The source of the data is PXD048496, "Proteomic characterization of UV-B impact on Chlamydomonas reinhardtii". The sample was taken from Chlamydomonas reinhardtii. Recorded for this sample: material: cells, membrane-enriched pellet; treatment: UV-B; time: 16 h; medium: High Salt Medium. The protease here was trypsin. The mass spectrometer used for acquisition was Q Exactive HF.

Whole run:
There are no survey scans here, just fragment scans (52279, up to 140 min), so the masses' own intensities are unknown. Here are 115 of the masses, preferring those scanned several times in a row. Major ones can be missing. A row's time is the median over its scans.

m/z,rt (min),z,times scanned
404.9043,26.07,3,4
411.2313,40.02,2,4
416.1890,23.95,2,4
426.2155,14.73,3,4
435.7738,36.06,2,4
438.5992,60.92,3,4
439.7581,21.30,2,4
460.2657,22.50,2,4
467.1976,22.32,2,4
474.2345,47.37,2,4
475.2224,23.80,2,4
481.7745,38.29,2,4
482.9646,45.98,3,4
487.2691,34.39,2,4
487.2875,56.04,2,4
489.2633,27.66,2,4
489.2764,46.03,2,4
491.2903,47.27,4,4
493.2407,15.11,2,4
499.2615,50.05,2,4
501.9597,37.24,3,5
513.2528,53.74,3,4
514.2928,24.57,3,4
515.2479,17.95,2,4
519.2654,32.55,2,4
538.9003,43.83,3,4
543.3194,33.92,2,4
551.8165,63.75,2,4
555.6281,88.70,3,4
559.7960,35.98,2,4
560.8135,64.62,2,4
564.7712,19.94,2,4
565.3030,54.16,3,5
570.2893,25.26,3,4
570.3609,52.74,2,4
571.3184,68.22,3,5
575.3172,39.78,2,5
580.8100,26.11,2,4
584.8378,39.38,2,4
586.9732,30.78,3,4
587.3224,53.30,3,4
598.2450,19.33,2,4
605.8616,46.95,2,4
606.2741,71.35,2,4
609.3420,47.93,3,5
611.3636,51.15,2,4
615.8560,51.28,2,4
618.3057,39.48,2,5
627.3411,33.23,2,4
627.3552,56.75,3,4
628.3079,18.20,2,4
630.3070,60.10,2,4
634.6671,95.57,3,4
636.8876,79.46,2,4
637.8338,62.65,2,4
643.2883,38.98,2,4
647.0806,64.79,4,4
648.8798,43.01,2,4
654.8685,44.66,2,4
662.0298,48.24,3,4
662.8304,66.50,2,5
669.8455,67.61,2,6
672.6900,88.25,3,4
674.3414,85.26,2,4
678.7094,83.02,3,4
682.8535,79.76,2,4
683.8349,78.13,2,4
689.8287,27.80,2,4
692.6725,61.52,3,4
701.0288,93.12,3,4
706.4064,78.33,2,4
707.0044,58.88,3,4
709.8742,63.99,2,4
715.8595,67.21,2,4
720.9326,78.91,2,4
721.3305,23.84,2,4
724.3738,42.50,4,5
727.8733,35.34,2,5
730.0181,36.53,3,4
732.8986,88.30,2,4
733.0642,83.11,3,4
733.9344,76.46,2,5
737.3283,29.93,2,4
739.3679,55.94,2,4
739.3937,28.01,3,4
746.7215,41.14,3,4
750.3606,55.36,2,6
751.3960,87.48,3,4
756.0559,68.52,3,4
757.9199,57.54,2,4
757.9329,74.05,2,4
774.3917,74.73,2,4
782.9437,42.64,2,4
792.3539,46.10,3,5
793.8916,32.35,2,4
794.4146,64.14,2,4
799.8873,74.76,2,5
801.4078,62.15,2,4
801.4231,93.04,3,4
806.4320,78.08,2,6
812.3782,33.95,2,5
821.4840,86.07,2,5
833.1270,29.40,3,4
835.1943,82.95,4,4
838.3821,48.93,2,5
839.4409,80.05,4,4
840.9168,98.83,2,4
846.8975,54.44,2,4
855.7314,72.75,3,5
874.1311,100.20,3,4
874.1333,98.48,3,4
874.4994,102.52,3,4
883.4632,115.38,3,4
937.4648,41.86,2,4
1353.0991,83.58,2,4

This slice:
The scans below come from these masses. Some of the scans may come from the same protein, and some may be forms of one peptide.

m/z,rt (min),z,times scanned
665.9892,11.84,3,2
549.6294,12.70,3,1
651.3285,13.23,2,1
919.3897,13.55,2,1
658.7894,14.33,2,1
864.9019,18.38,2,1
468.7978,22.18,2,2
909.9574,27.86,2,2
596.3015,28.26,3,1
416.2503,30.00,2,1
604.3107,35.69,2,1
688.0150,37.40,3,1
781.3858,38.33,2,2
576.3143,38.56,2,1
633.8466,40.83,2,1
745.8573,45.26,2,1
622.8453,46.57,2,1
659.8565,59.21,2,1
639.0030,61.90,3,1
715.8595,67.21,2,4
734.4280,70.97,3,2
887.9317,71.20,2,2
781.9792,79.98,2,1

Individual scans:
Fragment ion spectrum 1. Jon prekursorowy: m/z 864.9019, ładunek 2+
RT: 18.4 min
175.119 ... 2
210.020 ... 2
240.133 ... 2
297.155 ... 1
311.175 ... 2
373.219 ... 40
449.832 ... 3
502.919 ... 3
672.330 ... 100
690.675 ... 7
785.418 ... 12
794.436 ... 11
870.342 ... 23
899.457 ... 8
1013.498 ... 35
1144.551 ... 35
Sequence: LGGGGGADMNNLPSDPTR (90%)
Identified fragments: y1 at 175.119 | y3 at 373.219 | y6 at 672.330 | y7 at 785.418 | y8 at 899.457 | y9 at 1013.498

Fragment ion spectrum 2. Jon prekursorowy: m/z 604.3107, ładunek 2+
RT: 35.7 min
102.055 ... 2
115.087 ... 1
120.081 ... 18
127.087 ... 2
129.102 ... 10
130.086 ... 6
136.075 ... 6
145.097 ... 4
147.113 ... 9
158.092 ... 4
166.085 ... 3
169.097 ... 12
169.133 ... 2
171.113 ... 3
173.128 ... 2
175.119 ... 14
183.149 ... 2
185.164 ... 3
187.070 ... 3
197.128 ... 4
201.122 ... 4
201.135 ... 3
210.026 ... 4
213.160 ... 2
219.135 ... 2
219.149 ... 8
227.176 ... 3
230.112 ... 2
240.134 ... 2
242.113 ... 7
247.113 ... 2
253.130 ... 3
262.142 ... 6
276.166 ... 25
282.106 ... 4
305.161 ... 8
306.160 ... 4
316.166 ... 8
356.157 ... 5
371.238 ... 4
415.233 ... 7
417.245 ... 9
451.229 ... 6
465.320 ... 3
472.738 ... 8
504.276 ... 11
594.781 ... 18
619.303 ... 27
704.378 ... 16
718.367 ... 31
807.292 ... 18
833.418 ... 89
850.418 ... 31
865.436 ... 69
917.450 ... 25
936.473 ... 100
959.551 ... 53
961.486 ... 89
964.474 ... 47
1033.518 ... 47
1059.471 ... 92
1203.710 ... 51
Sequence: VFQEGDIIMR (95%)
Identified fragments: y1 at 175.119 | y2 at 306.160 | y6 at 704.378 | y7 at 833.418 | y8 at 961.486 | b9 at 1033.518 | y1-NH3 at 158.092 | y8-NH3²⁺ at 472.738 | a2 at 219.149 | Imm-E at 102.055 | Imm-F at 120.081

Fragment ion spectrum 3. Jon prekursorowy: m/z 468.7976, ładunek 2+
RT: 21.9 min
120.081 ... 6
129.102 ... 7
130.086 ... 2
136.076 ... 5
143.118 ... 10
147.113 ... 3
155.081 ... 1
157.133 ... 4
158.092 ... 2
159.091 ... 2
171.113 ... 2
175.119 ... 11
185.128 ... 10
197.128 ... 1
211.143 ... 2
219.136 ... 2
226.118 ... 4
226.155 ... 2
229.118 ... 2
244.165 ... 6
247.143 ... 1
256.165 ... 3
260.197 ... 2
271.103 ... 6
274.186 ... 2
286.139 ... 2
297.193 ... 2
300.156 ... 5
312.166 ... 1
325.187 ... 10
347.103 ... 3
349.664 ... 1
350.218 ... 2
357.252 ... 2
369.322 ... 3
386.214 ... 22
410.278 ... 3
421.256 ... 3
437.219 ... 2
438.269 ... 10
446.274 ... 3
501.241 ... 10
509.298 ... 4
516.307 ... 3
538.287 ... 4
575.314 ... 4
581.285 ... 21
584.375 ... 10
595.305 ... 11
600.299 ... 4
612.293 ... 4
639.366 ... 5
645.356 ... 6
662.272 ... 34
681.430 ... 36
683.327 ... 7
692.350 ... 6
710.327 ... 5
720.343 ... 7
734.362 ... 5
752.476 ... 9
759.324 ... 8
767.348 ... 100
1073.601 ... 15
Sequence: LAAPGAVLPK (99%)
Identified fragments: y1 at 147.113 | y2 at 244.165 | y3 at 357.252 | y6 at 584.375 | y7 at 681.430 | y8 at 752.476 | b2 at 185.128 | b3 at 256.165 | y1-H2O at 129.102 | y1-NH3 at 130.086 | y2-H2O at 226.155 | a2 at 157.133

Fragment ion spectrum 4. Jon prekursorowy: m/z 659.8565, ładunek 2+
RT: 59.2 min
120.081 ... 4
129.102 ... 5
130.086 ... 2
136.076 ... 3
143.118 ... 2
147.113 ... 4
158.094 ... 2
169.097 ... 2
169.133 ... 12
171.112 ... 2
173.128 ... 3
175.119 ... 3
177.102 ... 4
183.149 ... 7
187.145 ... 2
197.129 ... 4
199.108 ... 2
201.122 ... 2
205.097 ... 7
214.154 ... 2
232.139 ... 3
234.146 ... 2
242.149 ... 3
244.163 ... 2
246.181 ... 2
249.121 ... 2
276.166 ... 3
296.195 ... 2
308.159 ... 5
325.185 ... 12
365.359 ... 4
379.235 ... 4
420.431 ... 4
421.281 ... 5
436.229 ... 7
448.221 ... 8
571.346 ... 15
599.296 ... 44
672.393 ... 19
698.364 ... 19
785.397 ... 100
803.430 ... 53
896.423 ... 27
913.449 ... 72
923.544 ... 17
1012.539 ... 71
Sequence: GFTPIMTPDLVK (99%)
Identified fragments: y1 at 147.113 | y2 at 246.181 | y5 at 571.346 | y6 at 672.393 | y7 at 803.430 | b2 at 205.097 | y1-H2O at 129.102 | y1-NH3 at 130.086 | a2 at 177.102 | Imm-F at 120.081

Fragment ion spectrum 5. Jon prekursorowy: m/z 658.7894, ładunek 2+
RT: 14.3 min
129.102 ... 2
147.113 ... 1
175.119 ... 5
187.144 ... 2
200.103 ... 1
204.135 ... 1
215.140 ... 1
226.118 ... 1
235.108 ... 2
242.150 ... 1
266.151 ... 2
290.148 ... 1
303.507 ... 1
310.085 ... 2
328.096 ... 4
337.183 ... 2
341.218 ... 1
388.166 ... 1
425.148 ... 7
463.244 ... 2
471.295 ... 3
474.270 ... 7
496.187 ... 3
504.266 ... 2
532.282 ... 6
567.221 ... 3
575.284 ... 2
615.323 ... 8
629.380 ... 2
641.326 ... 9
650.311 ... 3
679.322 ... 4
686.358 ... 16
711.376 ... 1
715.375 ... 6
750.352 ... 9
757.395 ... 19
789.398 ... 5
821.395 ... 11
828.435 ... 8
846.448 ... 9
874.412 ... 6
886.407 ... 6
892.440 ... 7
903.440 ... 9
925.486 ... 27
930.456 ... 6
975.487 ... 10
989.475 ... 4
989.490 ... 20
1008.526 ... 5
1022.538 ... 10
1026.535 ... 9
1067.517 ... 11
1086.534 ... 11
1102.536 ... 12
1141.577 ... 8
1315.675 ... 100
Sequence: C[Pyro-carbamidomethyl]SPPAAAM[Oxidation]ATANR (75%)
Identified fragments: y1 at 175.119 | y5 at 532.282 | y6 at 679.322 | y7 at 750.352 | y8 at 821.395 | y9 at 892.440 | y10 at 989.490 | y11 at 1086.534 | b3 at 328.096 | b4 at 425.148 | b5 at 496.187 | b6 at 567.221 | y6-CH4SO at 615.323 | y7-CH4SO at 686.358 | y8-CH4SO at 757.395 | y9-CH4SO at 828.435 | y9-H2O at 874.412 | y10-CH4SO at 925.486 | y11-CH4SO at 1022.538 | b3-H2O at 310.085 | int. PPA at 266.151

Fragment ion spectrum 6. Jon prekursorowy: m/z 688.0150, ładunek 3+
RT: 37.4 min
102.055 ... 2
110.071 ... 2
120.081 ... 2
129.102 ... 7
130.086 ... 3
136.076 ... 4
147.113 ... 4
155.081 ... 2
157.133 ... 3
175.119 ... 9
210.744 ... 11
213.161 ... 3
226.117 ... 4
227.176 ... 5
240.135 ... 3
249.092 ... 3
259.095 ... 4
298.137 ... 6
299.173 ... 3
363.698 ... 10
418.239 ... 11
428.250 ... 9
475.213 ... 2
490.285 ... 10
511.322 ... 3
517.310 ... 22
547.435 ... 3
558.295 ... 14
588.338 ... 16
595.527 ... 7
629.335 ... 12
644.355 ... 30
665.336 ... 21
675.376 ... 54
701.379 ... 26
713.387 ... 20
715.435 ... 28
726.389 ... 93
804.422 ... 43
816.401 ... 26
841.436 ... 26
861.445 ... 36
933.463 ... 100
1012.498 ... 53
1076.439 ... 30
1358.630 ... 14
Sequence: DKLAAATEETVEESAVATAR (90%)
Identified fragments: y1 at 175.119 | y4 at 418.239 | y5 at 517.310 | y6 at 588.338 | y7 at 675.376 | y8 at 804.422 | y9 at 933.463 | b4 at 428.250 | y11-H2O²⁺ at 558.295 | b2-H2O at 226.117 | b10-H2O at 1012.498 | Imm-E at 102.055

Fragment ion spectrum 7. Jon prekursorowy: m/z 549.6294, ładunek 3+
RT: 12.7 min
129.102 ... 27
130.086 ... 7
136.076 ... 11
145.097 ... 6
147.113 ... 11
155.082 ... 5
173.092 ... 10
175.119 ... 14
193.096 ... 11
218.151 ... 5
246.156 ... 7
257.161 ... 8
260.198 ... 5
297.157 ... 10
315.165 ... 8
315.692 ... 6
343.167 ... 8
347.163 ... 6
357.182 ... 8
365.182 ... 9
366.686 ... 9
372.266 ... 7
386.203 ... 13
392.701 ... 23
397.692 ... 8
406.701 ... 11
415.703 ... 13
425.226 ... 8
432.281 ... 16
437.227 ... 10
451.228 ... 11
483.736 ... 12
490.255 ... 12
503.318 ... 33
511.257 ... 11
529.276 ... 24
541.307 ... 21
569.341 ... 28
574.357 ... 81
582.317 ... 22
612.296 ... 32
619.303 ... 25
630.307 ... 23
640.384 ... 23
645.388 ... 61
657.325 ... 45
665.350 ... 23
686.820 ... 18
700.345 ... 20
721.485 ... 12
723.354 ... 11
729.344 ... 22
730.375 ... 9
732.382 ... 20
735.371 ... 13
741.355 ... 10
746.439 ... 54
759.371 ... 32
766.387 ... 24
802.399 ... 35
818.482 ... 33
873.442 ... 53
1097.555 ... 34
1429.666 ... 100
Sequence: ERKDETAATAAAATLK (99%)
Identified fragments: y1 at 147.113 | y2 at 260.198 | y4 at 432.281 | y5 at 503.318 | y6 at 574.357 | y7 at 645.388 | y8 at 746.439 | b4 at 529.276 | b6 at 759.371 | b7²⁺ at 415.703 | b8²⁺ at 451.228 | y1-H2O at 129.102 | y1-NH3 at 130.086 | b4-H2O at 511.257 | b6-H2O at 741.355 | b7-H2O²⁺ at 406.701 | int. AATA at 315.165

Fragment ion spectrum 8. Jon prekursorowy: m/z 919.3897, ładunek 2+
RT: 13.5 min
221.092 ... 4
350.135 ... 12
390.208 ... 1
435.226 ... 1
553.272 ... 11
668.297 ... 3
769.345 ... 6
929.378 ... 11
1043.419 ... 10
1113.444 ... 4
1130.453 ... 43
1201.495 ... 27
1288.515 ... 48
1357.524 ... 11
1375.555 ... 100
Sequence: YGEISSASNC[Carbamidomethyl]TDYQSR (99%)
Identified fragments: y3 at 390.208 | y4 at 553.272 | y5 at 668.297 | y6 at 769.345 | y7 at 929.378 | y8 at 1043.419 | y9 at 1130.453 | y10 at 1201.495 | y11 at 1288.515 | y12 at 1375.555 | b2 at 221.092 | b3 at 350.135

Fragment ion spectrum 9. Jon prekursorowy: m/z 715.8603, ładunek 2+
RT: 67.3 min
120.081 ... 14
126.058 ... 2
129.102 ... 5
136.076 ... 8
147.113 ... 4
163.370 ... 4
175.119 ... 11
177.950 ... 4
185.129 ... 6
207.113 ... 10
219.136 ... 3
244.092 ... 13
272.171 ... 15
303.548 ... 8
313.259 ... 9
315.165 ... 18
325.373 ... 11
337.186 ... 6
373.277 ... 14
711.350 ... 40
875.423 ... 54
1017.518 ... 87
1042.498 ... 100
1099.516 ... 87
Sequence: AIFGPAYFYEPR (99%)
Identified fragments: y1 at 175.119 | y2 at 272.171 | y5 at 711.350 | y8 at 1042.498 | y9 at 1099.516 | b2 at 185.129 | Imm-F at 120.081 | Imm-Y at 136.076

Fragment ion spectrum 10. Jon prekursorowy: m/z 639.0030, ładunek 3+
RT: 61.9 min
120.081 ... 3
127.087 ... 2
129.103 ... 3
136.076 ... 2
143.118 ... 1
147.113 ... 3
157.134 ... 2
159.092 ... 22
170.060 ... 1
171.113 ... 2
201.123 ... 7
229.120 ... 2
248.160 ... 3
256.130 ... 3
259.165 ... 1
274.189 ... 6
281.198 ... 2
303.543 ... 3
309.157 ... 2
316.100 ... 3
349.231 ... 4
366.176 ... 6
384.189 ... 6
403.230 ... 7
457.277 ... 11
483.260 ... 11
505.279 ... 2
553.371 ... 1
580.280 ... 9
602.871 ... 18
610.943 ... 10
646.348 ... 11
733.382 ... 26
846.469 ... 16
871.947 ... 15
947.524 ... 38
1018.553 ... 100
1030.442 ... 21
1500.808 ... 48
Sequence: DLWPAGSAVATLSKDEVR (99%)
Identified fragments: y2 at 274.189 | y3 at 403.230 | y5 at 646.348 | y6 at 733.382 | y7 at 846.469 | y8 at 947.524 | y9 at 1018.553 | y15 at 1500.808 | b2 at 229.120 | a2 at 201.123 | int. AV-CO at 143.118 | int. AV at 171.113 | int. PAGSA at 384.189 | int. PAGSAV at 483.260 | Imm-W at 159.092

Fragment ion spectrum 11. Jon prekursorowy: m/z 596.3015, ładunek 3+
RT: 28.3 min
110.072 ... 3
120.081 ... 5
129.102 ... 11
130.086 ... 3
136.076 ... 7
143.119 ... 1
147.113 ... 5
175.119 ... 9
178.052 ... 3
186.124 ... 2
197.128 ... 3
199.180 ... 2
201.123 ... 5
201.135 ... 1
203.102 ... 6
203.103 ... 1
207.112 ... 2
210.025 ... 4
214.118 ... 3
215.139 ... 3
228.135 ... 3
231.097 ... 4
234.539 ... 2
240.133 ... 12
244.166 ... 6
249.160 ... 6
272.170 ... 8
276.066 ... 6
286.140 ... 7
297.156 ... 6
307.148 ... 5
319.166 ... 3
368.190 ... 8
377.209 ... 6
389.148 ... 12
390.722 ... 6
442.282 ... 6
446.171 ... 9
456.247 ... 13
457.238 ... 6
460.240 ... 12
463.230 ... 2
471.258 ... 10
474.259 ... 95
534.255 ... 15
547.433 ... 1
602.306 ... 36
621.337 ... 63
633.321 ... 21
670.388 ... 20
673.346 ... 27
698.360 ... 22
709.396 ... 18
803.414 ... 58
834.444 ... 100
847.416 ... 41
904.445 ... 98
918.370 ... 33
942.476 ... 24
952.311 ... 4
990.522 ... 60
Sequence: TEFVHTLNATAC[Carbamidomethyl]AVPR (90%)
Identified fragments: y1 at 175.119 | y2 at 272.170 | y3²⁺ at 186.124 | y4 at 442.282 | y5 at 602.306 | y6 at 673.346 | b2 at 231.097 | b8 at 942.476 | b8-NH3²⁺ at 463.230 | a2 at 203.102 | Imm-H at 110.072 | Imm-F at 120.081

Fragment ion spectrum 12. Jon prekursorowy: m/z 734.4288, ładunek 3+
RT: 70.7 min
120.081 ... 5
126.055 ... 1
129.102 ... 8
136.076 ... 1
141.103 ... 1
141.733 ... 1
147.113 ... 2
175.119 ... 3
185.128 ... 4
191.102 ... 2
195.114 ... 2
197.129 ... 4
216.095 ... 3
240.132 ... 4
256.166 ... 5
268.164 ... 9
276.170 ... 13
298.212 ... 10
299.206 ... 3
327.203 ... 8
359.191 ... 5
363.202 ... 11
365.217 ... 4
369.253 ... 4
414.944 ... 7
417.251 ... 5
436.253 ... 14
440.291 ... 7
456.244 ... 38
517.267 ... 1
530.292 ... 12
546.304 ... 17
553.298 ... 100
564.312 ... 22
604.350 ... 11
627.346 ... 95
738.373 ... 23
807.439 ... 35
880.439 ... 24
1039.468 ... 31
Sequence: ALLAAPAAPAPVAPAPVAVPPPATA (90%)
Identified fragments: y2 at 191.102 | y4 at 359.191 | y5 at 456.244 | y6 at 553.298 | b2 at 185.128 | b3 at 298.212 | b4 at 369.253 | b5 at 440.291 | int. AAP at 240.132 | int. LAA at 256.166 | int. APV at 268.164 | int. PPPA at 363.202 | int. PAPV at 365.217 | int. PAPVA at 436.253

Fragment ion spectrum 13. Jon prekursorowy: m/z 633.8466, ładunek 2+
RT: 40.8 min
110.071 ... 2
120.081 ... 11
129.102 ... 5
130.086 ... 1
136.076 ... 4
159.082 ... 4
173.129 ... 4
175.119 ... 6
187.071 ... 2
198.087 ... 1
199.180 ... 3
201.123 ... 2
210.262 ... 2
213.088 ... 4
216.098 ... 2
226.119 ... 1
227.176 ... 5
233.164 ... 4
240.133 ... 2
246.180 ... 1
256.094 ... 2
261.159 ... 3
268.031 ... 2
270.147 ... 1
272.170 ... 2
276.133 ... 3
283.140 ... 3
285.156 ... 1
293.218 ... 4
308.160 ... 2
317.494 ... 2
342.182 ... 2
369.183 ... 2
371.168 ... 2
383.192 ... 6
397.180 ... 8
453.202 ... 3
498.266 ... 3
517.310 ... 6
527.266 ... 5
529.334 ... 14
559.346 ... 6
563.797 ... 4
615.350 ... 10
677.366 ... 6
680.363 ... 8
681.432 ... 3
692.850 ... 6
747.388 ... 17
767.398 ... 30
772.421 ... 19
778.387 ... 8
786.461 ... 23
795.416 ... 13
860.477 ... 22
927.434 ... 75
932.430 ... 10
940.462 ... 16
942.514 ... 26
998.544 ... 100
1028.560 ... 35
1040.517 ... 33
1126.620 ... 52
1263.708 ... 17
Sequence: LLIC[Carbamidomethyl]SYGAITR (99%)
Identified fragments: y1 at 175.119 | y5 at 517.310 | y6 at 680.363 | y7 at 767.398 | y8 at 927.434 | y9 at 1040.517 | b2 at 227.176 | a2 at 199.180 | Imm-Y at 136.076

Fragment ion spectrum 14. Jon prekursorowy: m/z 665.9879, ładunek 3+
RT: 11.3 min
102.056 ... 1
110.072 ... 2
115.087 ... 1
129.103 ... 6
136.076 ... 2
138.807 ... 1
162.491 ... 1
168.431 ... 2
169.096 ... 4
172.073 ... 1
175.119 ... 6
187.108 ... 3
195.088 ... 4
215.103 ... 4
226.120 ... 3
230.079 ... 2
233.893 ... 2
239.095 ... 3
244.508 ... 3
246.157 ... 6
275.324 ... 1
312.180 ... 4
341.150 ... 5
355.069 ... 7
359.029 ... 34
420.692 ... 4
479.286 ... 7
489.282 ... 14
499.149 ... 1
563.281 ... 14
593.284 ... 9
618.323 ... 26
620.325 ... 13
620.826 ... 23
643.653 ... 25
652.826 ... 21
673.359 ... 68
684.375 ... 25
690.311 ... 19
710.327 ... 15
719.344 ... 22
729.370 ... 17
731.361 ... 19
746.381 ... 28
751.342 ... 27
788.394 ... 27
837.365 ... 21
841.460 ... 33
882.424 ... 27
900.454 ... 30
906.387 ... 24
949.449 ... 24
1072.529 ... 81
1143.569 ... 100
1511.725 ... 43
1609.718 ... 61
Sequence: VDNGVSSGHATATDATSIHR (90%)
Identified fragments: y1 at 175.119 | y2 at 312.180 | y6 at 684.375 | y8 at 900.454 | y10 at 1072.529 | y11 at 1143.569 | y15 at 1511.725 | b2 at 215.103 | y11-H2O²⁺ at 563.281 | y18-H2O²⁺ at 882.424 | a2 at 187.108 | Imm-H at 110.072

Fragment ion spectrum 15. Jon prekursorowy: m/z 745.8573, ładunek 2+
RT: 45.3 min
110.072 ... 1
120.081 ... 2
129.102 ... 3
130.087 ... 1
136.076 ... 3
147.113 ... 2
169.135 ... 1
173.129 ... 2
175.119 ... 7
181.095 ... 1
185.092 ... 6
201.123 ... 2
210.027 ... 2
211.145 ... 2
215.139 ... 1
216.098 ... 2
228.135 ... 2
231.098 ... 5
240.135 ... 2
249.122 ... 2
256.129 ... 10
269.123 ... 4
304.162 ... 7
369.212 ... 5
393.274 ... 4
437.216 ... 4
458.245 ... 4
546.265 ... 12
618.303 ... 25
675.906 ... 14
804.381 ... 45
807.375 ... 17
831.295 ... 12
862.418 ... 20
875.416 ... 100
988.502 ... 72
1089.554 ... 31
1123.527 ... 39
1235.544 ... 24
Sequence: EGSQTIAWWQER (99%)
Identified fragments: y1 at 175.119 | y2 at 304.162 | y4 at 618.303 | y5 at 804.381 | y6 at 875.416 | y7 at 988.502 | y8 at 1089.554 | int. TI at 215.139 | int. SQ at 216.098

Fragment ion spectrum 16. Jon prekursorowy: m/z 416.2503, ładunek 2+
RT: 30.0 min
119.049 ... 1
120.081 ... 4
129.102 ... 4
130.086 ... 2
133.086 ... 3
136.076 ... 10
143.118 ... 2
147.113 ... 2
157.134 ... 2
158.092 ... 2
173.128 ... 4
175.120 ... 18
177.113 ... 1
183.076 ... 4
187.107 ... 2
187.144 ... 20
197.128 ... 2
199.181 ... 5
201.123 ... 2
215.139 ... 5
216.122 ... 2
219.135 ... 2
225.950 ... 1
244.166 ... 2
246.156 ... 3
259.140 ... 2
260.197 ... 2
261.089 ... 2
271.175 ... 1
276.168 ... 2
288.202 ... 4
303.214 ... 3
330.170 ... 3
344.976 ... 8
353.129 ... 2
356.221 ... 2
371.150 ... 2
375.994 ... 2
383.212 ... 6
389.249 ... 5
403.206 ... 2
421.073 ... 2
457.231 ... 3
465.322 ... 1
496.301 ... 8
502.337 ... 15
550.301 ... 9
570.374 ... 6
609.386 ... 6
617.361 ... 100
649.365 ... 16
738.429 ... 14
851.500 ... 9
Sequence: TLDLLTR (98%)
Identified fragments: y1 at 175.120 | y2 at 276.168 | y3 at 389.249 | y4 at 502.337 | y5 at 617.361 | b2 at 215.139 | b3 at 330.170 | y1-NH3 at 158.092 | y2-NH3 at 259.140 | b2-H2O at 197.128 | a2 at 187.144

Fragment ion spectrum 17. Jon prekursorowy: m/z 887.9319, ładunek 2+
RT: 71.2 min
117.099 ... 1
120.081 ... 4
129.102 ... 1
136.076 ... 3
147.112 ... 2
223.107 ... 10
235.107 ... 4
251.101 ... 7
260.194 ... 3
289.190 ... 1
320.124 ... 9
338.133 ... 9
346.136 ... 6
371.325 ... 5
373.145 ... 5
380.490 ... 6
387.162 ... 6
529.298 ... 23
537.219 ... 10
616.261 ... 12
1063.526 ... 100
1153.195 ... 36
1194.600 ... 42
Sequence: SYSFVQFQNVEDAIK (75%)
Identified fragments: y1 at 147.112 | y2 at 260.194 | y9 at 1063.526 | b2 at 251.101 | b3 at 338.133 | y1-H2O at 129.102 | b3-H2O at 320.124 | a2 at 223.107 | int. SF at 235.107 | Imm-F at 120.081 | Imm-Y at 136.076

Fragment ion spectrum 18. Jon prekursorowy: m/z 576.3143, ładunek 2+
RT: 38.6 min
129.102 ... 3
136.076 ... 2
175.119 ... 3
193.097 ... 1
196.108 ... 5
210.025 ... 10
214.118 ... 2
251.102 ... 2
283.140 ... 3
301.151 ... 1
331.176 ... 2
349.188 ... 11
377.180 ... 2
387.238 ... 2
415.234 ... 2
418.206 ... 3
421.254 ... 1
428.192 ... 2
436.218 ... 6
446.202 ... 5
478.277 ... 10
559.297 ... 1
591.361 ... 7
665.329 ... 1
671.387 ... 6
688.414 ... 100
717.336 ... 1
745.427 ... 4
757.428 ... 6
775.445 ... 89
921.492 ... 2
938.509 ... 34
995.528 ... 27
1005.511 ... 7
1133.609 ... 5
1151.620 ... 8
Sequence: unassigned

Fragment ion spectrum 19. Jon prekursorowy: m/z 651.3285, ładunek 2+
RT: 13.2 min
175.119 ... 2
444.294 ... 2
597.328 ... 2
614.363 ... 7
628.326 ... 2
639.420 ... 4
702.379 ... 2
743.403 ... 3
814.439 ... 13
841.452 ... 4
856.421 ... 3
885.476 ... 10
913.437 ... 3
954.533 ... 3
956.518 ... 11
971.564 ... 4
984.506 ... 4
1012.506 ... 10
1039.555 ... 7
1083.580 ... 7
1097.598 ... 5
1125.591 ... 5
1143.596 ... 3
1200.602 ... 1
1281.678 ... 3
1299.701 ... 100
Sequence: TPM[Oxidation]AAAEPTLQR (99%)
Identified fragments: y1 at 175.119 | y5 at 614.363 | y6 at 743.403 | y7 at 814.439 | y8 at 885.476 | y9 at 956.518 | y11 at 1200.602 | y5-NH3 at 597.328 | y10-CH4SO at 1039.555

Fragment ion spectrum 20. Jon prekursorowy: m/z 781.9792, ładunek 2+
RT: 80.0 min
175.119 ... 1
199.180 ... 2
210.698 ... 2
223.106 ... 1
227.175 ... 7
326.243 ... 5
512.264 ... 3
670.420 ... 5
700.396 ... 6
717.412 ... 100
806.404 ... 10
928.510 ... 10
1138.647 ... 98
Sequence: LLVVPLEESPVVLR (90%)
Identified fragments: y1 at 175.119 | y6 at 670.420 | y8 at 928.510 | y10 at 1138.647 | b2 at 227.175 | b3 at 326.243 | a2 at 199.180

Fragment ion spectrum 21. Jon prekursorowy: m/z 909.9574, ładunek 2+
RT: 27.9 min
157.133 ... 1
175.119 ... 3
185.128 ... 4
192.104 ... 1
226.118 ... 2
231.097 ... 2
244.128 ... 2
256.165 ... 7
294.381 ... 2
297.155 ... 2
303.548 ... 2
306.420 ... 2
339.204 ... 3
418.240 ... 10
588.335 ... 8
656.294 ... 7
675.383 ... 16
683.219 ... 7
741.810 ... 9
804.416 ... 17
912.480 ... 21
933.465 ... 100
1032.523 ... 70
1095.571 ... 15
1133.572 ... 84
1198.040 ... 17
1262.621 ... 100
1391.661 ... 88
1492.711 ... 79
Relative to scan 6, the neutral mass is about 243.12 Da lighter. The peaks in common include scan 6's y1, y4, y7, y8 and y9. Shifted by that mass: scan 6's b4 to 185.128 (b2 here).
Sequence: LAAATEETVEESAVATAR (99%)
Identified fragments: y1 at 175.119 | y4 at 418.240 | y7 at 675.383 | y8 at 804.416 | y9 at 933.465 | y10 at 1032.523 | y11 at 1133.572 | y12 at 1262.621 | y13 at 1391.661 | y14 at 1492.711 | b2 at 185.128 | b3 at 256.165 | a2 at 157.133 | int. AAT-H2O at 226.118 | int. TE at 231.097 | int. AAT at 244.128

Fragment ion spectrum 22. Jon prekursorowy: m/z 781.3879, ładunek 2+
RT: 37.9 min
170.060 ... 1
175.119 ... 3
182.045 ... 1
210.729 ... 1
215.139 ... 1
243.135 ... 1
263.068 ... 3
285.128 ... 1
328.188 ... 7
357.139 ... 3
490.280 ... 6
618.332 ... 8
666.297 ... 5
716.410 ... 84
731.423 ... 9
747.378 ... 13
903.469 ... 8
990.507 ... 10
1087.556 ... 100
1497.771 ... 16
Sequence: VLDM[Oxidation]PSGDLGAPAFR (99%)
Identified fragments: y1 at 175.119 | y4 at 490.280 | y6 at 618.332 | y7 at 731.423 | y9 at 903.469 | y10 at 990.507 | y11 at 1087.556 | b3 at 328.188 | y13-H2O²⁺ at 666.297 | int. DM[Oxidation] at 263.068 | int. PSGD at 357.139

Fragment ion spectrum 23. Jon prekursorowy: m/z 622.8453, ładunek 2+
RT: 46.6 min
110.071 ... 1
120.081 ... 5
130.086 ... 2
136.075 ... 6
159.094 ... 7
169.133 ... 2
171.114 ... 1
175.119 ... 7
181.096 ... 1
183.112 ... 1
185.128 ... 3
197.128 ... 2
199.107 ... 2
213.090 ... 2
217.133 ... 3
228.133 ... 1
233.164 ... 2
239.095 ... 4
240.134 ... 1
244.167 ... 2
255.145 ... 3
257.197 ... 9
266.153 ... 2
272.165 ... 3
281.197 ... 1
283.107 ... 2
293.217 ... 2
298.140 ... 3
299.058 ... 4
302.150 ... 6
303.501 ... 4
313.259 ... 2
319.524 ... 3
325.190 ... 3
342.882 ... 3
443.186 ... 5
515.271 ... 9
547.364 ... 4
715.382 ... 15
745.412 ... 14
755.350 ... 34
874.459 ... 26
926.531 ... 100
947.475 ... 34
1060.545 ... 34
Sequence: LASVESELGALR (55%)
Identified fragments: y1 at 175.119 | y7 at 745.412 | y8 at 874.459 | y10 at 1060.545 | b2 at 185.128 | b3 at 272.165 | a3 at 244.167

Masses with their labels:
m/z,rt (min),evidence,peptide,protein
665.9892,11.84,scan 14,VDNGVSSGHATATDATSIHR,HSP90B
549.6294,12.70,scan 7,ERKDETAATAAAATLK,Uncharacterized protein (A0A2K3DQ98)
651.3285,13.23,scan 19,TPM[Oxidation]AAAEPTLQR,Uncharacterized protein (A8I382)
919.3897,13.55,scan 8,YGEISSASNC[Carbamidomethyl]TDYQSR,serine--tRNA ligase (A0A2K3E0P9)
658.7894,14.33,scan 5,C[Pyro-carbamidomethyl]SPPAAAM[Oxidation]ATANR (uncertain),"Uncharacterized protein (A8IVH2), if the peptide is right"
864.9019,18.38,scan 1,LGGGGGADMNNLPSDPTR,Uncharacterized protein (A8IVH2)
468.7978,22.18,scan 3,LAAPGAVLPK,Uncharacterized protein (A0A2K3DQ98)
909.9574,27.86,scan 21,LAAATEETVEESAVATAR,HSP90B
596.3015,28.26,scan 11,TEFVHTLNATAC[Carbamidomethyl]AVPR,serine--tRNA ligase (A0A2K3E0P9)
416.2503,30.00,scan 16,TLDLLTR,Nucleotide-diphospho-sugar transferase domain-containing protein (A8J2E5)
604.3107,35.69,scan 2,VFQEGDIIMR,Uncharacterized protein (A0A2K3D9N8)
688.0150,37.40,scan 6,DKLAAATEETVEESAVATAR,HSP90B
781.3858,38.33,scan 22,VLDM[Oxidation]PSGDLGAPAFR,serine--tRNA ligase (A0A2K3E0P9)
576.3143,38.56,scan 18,unknown,-
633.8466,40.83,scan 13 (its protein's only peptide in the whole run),LLIC[Carbamidomethyl]SYGAITR,Uncharacterized protein (A0A2K3E3A6) (rests on one peptide)
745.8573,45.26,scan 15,EGSQTIAWWQER,STT7
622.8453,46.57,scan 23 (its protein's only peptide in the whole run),LASVESELGALR (uncertain),"Uncharacterized protein (A0A2K3CWJ8), if the peptide is right (rests on one peptide)"
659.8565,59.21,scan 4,GFTPIMTPDLVK,serine--tRNA ligase (A0A2K3E0P9)
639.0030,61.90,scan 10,DLWPAGSAVATLSKDEVR,Uncharacterized protein (A8J6A7)
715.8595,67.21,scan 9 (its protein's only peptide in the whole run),AIFGPAYFYEPR,PHD-type domain-containing protein (A0A2K3CSE1) (rests on one peptide)
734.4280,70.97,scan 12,ALLAAPAAPAPVAPAPVAVPPPATA,Uncharacterized protein (A0A2K3DQ98)
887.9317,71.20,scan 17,SYSFVQFQNVEDAIK (uncertain),"RRM domain-containing protein (A0A2K3CVI3), if the peptide is right"
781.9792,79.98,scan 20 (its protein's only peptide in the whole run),LLVVPLEESPVVLR,Uncharacterized protein (A0A2K3E0R6) (rests on one peptide)

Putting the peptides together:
- Scans 3, 7 and 12: 3 peptides of Uncharacterized protein (CHLRE_06g290350v5, A0A2K3DQ98). These scans cover residues 5-14 and 144-184 of its 184 residues.
- Scans 4, 8, 11 and 22: 4 peptides of serine--tRNA ligase (CHLRE_02g082877v5, A0A2K3E0P9). These scans cover residues 174-185, 304-318, 332-347 and 396-411 of its 674 residues.
- Scans 6, 14 and 21: 3 peptides of Heat shock protein 90B (HSP90B, A0A220IUF1). These scans cover residues 36-55 and 721-740 of its 819 residues.